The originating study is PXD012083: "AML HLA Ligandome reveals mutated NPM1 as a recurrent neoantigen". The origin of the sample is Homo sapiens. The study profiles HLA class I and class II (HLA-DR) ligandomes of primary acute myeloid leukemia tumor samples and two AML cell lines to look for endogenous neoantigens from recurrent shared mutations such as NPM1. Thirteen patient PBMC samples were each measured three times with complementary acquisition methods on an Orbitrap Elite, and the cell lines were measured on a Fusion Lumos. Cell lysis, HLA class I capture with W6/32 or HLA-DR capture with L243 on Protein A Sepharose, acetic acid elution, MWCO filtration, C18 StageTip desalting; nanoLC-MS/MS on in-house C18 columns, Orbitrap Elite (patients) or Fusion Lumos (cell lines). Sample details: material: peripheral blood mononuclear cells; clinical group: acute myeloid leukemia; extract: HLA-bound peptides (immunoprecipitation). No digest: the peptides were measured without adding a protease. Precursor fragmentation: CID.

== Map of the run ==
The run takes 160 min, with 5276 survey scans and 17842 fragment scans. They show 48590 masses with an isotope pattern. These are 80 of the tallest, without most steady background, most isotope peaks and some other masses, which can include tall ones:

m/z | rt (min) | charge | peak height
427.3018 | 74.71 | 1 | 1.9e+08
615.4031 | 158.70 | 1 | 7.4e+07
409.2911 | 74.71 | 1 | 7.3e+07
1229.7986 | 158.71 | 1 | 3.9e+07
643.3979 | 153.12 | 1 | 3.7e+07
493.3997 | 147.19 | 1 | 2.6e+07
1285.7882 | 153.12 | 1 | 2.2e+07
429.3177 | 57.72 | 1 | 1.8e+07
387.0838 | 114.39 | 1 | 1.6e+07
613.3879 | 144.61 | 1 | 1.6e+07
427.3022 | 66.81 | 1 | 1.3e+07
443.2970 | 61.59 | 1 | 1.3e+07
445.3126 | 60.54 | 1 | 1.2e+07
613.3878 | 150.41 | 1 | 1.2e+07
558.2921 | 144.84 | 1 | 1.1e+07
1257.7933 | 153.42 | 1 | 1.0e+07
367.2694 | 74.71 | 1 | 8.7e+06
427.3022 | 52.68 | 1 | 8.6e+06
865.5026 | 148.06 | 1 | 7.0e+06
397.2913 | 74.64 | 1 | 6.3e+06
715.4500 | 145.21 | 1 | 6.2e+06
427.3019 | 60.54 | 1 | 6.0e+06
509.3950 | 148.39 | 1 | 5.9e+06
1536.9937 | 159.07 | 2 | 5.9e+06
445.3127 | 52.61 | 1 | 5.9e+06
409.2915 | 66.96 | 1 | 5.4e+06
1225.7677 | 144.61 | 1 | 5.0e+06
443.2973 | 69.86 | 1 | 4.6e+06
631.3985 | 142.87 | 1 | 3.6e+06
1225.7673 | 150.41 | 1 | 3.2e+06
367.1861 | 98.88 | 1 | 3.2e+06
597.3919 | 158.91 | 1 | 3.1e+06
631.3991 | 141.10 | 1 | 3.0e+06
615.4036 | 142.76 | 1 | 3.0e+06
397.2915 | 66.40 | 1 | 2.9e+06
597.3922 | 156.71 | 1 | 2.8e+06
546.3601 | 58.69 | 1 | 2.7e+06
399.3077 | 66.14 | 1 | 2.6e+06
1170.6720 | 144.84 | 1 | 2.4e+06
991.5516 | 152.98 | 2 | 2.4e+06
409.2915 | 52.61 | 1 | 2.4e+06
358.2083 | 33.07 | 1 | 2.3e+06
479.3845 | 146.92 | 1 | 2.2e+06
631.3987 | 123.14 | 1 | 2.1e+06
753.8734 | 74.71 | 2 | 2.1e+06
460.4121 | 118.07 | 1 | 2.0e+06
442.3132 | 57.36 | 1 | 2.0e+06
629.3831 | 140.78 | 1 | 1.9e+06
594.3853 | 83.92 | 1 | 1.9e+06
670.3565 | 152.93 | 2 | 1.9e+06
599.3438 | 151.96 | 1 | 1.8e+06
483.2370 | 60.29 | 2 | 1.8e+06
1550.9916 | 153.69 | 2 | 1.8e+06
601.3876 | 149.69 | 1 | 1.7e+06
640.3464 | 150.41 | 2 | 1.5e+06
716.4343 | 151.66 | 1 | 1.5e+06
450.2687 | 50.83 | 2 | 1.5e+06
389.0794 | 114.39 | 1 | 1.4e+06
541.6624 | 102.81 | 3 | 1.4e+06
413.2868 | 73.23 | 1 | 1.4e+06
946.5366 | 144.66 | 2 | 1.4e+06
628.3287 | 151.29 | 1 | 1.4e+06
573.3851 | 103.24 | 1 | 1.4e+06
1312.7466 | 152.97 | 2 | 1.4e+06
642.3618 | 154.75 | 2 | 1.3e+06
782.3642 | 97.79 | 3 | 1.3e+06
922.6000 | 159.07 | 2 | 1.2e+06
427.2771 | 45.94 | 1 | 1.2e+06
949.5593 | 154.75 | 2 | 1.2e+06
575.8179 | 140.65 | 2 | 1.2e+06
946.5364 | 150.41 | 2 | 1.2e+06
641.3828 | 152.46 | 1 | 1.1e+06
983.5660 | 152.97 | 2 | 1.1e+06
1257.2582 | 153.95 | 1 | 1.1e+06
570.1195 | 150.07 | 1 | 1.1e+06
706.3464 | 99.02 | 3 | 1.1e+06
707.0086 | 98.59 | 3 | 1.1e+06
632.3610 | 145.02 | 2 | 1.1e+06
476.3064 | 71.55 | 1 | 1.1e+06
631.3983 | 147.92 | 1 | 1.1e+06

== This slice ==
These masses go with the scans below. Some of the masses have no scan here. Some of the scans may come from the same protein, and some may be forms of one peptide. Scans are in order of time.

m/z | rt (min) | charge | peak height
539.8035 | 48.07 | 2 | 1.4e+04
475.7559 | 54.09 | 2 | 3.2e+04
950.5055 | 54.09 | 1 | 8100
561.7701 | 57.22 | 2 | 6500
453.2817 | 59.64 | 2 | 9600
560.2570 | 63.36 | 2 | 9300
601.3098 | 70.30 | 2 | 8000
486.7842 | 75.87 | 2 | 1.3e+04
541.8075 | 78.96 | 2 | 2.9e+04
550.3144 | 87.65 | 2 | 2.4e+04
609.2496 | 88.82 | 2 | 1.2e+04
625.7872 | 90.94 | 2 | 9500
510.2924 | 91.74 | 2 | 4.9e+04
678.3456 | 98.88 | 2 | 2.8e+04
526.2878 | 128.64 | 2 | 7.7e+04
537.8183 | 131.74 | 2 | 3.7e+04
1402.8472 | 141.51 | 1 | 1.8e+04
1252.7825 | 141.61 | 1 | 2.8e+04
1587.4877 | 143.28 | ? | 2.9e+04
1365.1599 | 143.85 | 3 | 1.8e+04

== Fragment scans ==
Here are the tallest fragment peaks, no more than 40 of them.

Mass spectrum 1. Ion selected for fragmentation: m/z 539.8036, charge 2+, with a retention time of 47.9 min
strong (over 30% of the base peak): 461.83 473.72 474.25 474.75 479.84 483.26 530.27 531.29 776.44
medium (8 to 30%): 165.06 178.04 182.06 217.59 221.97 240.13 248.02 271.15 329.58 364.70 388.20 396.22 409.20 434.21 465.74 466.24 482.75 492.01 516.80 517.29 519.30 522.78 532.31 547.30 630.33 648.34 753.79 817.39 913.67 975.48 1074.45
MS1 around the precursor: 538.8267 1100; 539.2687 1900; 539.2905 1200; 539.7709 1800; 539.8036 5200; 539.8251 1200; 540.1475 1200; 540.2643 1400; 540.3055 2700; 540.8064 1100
Candidate: NRYITKGNL
Match confidence: confident
Source protein: Serine/threonine-protein phosphatase 4 regulatory subunit 3B (PPP4R3B, Q5MIZ7)
Fragment annotation: 532.31 y5, 271.15 b2, 434.21 b3, 547.30 b4, 648.34 b5, 776.44 b6, 474.25 b8++, 396.22 y7-NH3++, 530.27 b4-NH3, 630.33 b5-H2O, 465.74 b8-NH3++, 519.30 a4, 531.29 p-NH3++, 474.75 b8++ 13C

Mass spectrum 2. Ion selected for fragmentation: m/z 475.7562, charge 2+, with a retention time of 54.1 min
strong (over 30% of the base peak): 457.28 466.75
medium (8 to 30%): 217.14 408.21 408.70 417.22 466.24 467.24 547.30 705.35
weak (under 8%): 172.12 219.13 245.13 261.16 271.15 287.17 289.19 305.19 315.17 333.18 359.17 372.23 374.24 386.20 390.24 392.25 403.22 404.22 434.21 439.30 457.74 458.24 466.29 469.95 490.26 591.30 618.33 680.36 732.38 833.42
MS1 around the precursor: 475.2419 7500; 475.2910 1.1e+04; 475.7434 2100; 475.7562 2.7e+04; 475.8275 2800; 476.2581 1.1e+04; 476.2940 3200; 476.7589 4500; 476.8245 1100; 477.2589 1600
Candidate: NRYIANTV
Match confidence: confident
Source protein: Dolichyl-diphosphooligosaccharide--protein glycosyltransferase subunit 2 (RPN2, P04844)
Fragment annotation: 219.13 y2, 333.18 y3, 404.22 y4, 680.36 y6, 271.15 b2, 434.21 b3, 547.30 b4, 618.33 b5, 732.38 b6, 833.42 b7, 417.22 b7++, 315.17 y3-H2O, 386.20 y4-H2O, 408.21 b7-H2O++, 408.70 b7-NH3++, 466.75 p-H2O++, 467.24 p-NH3++

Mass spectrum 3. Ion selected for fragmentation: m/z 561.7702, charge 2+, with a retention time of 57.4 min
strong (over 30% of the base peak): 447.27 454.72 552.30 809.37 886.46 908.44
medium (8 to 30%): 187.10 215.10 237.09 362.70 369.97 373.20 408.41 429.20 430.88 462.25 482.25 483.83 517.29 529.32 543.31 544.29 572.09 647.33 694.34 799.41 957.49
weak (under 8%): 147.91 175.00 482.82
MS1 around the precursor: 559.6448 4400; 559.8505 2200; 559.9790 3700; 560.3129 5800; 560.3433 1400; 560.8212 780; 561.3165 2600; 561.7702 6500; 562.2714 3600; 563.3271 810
Candidate: DVVDEKISAM(ox)
Match confidence: confident
Source protein: Trafficking protein particle complex subunit 2-like protein (TRAPPC2L, Q9UL33)
Fragment annotation: 237.09 y2, 694.34 y6, 809.37 y7, 908.44 y8, 454.72 y8++, 215.10 b2, 429.20 b4, 799.41 b7, 886.46 b8, 957.49 b9, 187.10 a2

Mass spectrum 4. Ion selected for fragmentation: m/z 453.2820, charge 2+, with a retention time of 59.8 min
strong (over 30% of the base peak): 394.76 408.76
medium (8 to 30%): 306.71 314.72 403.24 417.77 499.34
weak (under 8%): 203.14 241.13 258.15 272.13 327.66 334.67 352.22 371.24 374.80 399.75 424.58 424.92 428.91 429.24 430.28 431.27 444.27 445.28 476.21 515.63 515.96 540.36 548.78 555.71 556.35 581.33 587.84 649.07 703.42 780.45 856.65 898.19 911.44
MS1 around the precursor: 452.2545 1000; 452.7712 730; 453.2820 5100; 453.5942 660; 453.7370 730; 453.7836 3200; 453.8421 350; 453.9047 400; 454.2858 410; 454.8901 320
Candidate: TRIKGFIA
Match confidence: confident
Source protein: Vesicle transport protein SFT2B (SFT2D2, O95562)
Fragment annotation: 203.14 y2, 258.15 b2, 371.24 b3, 499.34 b4, 556.35 b5, 703.42 b6, 352.22 b6++, 408.76 b7++, 241.13 b2-NH3, 399.75 b7-H2O++, 444.27 p-H2O++

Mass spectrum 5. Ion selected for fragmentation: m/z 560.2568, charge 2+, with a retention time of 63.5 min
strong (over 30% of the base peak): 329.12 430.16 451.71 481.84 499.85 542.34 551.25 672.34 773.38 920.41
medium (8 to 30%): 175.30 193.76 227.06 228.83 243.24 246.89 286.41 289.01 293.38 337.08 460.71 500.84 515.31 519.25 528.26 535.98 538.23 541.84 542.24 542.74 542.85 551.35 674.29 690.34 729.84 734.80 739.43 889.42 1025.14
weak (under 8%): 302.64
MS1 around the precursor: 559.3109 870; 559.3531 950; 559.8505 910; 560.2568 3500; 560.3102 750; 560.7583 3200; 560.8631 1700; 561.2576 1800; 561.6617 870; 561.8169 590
Candidate: ETSKMITM(ox)Y
Match confidence: confident
Source protein: Exportin-7 (XPO7, Q9UIA9)
Fragment annotation: 329.12 y2, 430.16 y3, 674.29 y5, 889.42 y7, 690.34 b6, 672.34 b6-H2O, 773.38 b7-H2O, 920.41 b8-H2O, 460.71 b8-H2O++, 528.26 p-CH4SO++, 551.25 p-H2O++

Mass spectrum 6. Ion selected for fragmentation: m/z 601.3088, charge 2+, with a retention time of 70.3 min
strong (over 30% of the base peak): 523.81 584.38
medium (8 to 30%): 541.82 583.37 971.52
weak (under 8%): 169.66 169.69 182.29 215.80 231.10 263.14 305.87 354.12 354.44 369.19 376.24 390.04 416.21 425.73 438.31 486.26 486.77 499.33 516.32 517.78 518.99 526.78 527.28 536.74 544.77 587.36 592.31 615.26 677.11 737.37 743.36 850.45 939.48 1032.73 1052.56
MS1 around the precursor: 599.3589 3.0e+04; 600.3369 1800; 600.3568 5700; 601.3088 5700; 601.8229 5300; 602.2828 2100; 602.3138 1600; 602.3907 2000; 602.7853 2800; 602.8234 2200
Candidate: TEGPETKPVLM
Match confidence: confident
Source protein: Transcription intermediary factor 1-beta (TRIM28, Q13263)
Fragment annotation: 263.14 y2, 587.36 y5, 971.52 y9, 486.26 y9++, 231.10 b2, 615.26 b6, 743.36 b7, 939.48 b9, 1052.56 b10, 526.78 b10++, 517.78 b10-H2O++, 592.31 p-H2O++, 486.77 y9++ 13C, 527.28 b10++ 13C

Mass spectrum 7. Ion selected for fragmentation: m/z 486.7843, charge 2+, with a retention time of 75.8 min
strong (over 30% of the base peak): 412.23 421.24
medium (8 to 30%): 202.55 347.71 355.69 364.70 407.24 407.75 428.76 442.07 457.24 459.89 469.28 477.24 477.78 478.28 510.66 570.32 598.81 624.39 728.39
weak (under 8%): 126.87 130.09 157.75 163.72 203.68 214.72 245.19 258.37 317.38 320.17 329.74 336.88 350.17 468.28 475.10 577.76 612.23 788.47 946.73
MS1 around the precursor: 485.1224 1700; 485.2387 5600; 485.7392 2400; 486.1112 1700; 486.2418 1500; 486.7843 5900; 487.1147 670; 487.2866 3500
Candidate: YRHLGTLL
Match confidence: probable
Source protein: Chaperone Ric-8A (RIC8A, Q9NPQ8)
Fragment annotation: 245.19 y2, 320.17 b2, 457.24 b3, 570.32 b4, 728.39 b6, 364.70 b6++, 421.24 b7++, 355.69 b6-H2O++, 412.23 b7-H2O++, 477.78 p-H2O++, 478.28 p-NH3++

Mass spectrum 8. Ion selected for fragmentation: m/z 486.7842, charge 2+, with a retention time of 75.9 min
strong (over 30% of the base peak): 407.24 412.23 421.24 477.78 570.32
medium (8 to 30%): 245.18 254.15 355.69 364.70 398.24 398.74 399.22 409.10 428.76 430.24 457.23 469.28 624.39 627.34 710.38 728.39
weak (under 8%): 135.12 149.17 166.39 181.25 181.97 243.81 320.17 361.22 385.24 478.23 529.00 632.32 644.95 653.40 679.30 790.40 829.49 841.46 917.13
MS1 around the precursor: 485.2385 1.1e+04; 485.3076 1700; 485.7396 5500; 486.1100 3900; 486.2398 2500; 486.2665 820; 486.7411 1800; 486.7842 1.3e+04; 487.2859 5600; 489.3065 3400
The same precursor as scan 7 and at about the same time. Recurring here: scan 7's b2, b3, b4, b6, b6++, b7++ and y2.
Candidate: YRHLGTLL
Match confidence: confident
Source protein: Chaperone Ric-8A (RIC8A, Q9NPQ8)
Fragment annotation: 245.18 y2, 653.40 y6, 320.17 b2, 457.23 b3, 570.32 b4, 627.34 b5, 728.39 b6, 364.70 b6++, 841.46 b7, 421.24 b7++, 385.24 y4-H2O, 710.38 b6-H2O, 355.69 b6-H2O++, 412.23 b7-H2O++, 477.78 p-H2O++

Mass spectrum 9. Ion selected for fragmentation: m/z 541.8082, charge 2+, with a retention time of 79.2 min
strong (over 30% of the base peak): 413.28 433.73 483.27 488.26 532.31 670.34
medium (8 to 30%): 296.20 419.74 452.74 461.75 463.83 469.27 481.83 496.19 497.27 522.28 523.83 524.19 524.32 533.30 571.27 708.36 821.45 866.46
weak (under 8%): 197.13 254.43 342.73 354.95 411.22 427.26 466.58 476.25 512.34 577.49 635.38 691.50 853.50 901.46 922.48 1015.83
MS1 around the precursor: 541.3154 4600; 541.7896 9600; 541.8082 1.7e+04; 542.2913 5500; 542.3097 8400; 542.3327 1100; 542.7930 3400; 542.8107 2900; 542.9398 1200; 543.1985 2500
Candidate: NRYHVPVVV
Match confidence: probable
Source protein: Dolichyl-diphosphooligosaccharide--protein glycosyltransferase subunit 2 (RPN2, P04844)
Fragment annotation: 413.28 y4, 512.34 y5, 571.27 b4, 670.34 b5, 866.46 b7, 433.73 b7++, 483.27 b8++, 296.20 internal-VPV

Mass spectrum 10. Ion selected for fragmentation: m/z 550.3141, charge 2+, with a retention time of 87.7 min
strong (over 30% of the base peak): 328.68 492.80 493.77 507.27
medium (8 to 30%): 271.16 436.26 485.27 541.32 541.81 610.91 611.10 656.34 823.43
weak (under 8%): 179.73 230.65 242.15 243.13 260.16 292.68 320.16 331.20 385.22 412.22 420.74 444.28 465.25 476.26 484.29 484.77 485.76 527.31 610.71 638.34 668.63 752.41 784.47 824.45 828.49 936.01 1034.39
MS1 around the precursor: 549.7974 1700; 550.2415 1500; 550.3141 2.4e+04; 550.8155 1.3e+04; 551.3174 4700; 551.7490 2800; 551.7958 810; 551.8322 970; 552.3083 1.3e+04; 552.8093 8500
Candidate: DRIRDLAQL
Match confidence: confident
Source protein: Signal transducer and activator of transcription 6 (STAT6, P42226)
Fragment annotation: 260.16 y2, 331.20 y3, 444.28 y4, 828.49 y7, 492.80 y8++, 385.22 b3, 541.32 b4, 271.16 b4++, 656.34 b5, 328.68 b5++, 420.74 b7++, 484.77 b8++, 242.15 y2-H2O, 243.13 y2-NH3, 484.29 y8-NH3++, 638.34 b5-H2O, 320.16 b5-NH3++, 752.41 b6-NH3, 823.43 b7-NH3, 412.22 b7-NH3++, 476.26 b8-NH3++, 541.81 p-NH3++

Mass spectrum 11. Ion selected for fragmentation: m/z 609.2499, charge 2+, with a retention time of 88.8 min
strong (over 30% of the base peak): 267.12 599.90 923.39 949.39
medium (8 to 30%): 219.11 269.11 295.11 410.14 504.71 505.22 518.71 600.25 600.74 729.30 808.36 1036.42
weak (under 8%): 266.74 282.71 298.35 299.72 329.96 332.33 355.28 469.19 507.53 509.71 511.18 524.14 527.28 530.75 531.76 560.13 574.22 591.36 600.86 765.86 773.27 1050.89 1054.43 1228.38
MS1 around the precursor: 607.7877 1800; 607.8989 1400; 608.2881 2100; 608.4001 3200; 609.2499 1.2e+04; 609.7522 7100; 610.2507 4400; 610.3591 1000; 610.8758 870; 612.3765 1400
Candidate: YMDYRGYSY
Match confidence: confident
Source protein: Chromodomain-helicase-DNA-binding protein 1-like (CHD1L, Q86WJ1)
Fragment annotation: 269.11 y2, 808.36 y6, 923.39 y7, 1054.43 y8, 295.11 b2, 410.14 b3, 729.30 b5, 949.39 b7, 1036.42 b8, 518.71 b8++, 509.71 b8-H2O++, 267.12 a2, 600.25 p-H2O++, 600.74 p-NH3++

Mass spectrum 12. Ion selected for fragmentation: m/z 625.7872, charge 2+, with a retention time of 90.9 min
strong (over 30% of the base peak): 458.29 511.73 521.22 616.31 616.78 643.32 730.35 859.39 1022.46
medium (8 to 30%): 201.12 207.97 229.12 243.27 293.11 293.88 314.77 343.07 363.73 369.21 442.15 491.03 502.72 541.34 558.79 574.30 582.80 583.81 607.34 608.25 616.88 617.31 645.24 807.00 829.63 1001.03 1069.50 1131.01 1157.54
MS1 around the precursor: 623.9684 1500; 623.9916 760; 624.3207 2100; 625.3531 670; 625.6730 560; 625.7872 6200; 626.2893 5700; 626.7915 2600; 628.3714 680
Candidate: DIYESPNHLY
Match confidence: confident
Source protein: Calcium/calmodulin-dependent protein kinase type 1D (CAMK1D, Q8IU85)
Fragment annotation: 643.32 y5, 730.35 y6, 859.39 y7, 1022.46 y8, 511.73 y8++, 229.12 b2, 521.22 b4, 608.25 b5, 1069.50 b9, 502.72 y8-H2O++, 616.78 p-H2O++, 293.11 internal-YE

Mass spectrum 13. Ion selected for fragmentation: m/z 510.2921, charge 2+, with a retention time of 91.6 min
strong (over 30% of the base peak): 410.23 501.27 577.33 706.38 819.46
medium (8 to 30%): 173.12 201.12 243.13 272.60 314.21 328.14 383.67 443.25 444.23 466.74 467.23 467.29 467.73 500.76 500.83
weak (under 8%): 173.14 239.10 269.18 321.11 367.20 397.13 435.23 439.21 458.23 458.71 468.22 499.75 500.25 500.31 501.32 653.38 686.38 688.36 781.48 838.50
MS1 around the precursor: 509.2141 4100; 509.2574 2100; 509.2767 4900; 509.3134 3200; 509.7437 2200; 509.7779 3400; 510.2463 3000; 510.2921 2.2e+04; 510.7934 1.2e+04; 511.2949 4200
Candidate: TVIEPLKGY
Match confidence: confident
Source protein: DNA polymerase delta catalytic subunit (POLD1, P28340)
Fragment annotation: 239.10 y2, 367.20 y3, 577.33 y5, 706.38 y6, 819.46 y7, 410.23 y7++, 201.12 b2, 314.21 b3, 443.25 b4, 653.38 b6, 781.48 b7, 838.50 b8, 688.36 y6-H2O, 243.13 internal-IE

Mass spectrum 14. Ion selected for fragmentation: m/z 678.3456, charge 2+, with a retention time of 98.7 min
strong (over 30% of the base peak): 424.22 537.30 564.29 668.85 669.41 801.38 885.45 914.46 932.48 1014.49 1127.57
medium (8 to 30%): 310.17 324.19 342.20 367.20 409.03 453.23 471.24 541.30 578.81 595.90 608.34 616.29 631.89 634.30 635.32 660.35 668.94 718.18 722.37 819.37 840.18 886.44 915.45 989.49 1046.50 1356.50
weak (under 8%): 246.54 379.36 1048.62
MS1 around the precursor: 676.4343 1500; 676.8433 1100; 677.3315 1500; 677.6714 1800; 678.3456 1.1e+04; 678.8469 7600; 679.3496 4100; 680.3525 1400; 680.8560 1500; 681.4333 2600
Candidate: EVLEYNAIGGKY
Match confidence: confident
Source protein: Farnesyl pyrophosphate synthase (FDPS, P14324)
Fragment annotation: 310.17 y2, 367.20 y3, 424.22 y4, 537.30 y5, 608.34 y6, 722.37 y7, 885.45 y8, 1014.49 y9, 1127.57 y10, 564.29 y10++, 342.20 b3, 471.24 b4, 819.37 b7, 932.48 b8, 989.49 b9, 1046.50 b10, 324.19 b3-H2O, 453.23 b4-H2O, 616.29 b5-H2O, 801.38 b7-H2O, 914.46 b8-H2O, 915.45 b8-NH3, 578.81 b11-H2O++

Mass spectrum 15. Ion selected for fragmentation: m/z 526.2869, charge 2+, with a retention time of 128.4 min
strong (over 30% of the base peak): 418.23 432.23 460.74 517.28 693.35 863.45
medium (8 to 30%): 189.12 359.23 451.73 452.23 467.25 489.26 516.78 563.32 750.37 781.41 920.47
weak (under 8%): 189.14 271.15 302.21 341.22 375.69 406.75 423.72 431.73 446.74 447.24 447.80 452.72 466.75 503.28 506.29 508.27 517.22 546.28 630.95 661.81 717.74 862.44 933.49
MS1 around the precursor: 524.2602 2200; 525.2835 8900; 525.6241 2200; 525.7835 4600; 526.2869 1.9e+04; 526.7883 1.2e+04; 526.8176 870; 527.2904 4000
Candidate: NRFAGFGIGL
Match confidence: confident
Source protein: Mitochondrial outer membrane protein SLC25A46 (SLC25A46, Q96AG3)
Fragment annotation: 302.21 y3, 359.23 y4, 506.29 y5, 563.32 y6, 271.15 b2, 489.26 b4, 546.28 b5, 693.35 b6, 750.37 b7, 375.69 b7++, 863.45 b8, 432.23 b8++, 920.47 b9, 460.74 b9++, 341.22 y4-H2O, 423.72 b8-NH3++, 451.73 b9-H2O++, 452.23 b9-NH3++, 517.28 p-H2O++

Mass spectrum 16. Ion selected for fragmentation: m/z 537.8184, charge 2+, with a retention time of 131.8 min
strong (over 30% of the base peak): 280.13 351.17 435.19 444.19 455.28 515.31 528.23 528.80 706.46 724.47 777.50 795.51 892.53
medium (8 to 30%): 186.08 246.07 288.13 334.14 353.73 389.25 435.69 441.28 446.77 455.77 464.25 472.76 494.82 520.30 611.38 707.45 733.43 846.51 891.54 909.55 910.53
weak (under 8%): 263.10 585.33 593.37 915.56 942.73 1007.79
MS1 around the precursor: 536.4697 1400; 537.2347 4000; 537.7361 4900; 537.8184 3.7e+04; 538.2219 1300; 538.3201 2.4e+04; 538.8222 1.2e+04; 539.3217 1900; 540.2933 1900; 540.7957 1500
Candidate: EVIRLIANF
Match confidence: confident
Source protein: Exportin-7 (XPO7, Q9UIA9) (or a close relative)
Fragment annotation: 280.13 y2, 351.17 y3, 464.25 y4, 733.43 y6, 846.51 y7, 611.38 b5, 724.47 b6, 795.51 b7, 909.55 b8, 455.28 b8++, 263.10 y2-NH3, 334.14 y3-NH3, 593.37 b5-H2O, 706.46 b6-H2O, 707.45 b6-NH3, 353.73 b6-H2O++, 777.50 b7-H2O, 389.25 b7-H2O++, 891.54 b8-H2O, 892.53 b8-NH3, 446.77 b8-NH3++, 528.80 p-H2O++

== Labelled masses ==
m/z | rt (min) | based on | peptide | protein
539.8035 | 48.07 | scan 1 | NRYITKGNL | PPP4R3B
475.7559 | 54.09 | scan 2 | NRYIANTV | RPN2
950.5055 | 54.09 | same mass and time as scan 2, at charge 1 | NRYIANTV | RPN2
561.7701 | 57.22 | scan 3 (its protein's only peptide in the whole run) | DVVDEKISAM(ox) | TRAPPC2L (rests on one peptide)
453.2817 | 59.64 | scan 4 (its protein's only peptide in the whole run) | TRIKGFIA | SFT2D2 (rests on one peptide)
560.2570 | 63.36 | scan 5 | ETSKMITM(ox)Y | XPO7
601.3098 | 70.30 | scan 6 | TEGPETKPVLM | TRIM28
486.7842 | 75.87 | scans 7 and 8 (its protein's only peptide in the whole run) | YRHLGTLL | RIC8A (rests on one peptide)
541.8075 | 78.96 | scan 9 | NRYHVPVVV | RPN2
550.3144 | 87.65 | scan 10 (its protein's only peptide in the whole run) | DRIRDLAQL | STAT6 (rests on one peptide)
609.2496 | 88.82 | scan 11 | YMDYRGYSY | CHD1L
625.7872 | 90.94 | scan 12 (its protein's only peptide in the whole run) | DIYESPNHLY | CAMK1D (rests on one peptide)
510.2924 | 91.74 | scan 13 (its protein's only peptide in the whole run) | TVIEPLKGY | POLD1 (rests on one peptide)
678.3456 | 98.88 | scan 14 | EVLEYNAIGGKY | FDPS
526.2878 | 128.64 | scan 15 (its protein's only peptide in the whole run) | NRFAGFGIGL | SLC25A46 (rests on one peptide)
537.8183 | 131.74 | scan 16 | EVIRLIANF | XPO7 (or a close relative)
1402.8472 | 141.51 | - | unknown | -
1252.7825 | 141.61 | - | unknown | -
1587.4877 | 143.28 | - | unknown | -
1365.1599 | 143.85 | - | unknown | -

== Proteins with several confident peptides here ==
- Scans 2 and 9: 2 peptides of Dolichyl-diphosphooligosaccharide--protein glycosyltransferase subunit 2 (RPN2, P04844). These scans cover residues 265-273 and 356-363 of its 631 residues.
- Scans 5 and 16: 2 peptides of Exportin-7 (XPO7, Q9UIA9). These scans cover residues 354-362 and 801-809 of its 1087 residues. 1 of the peptides could also come from a close relative.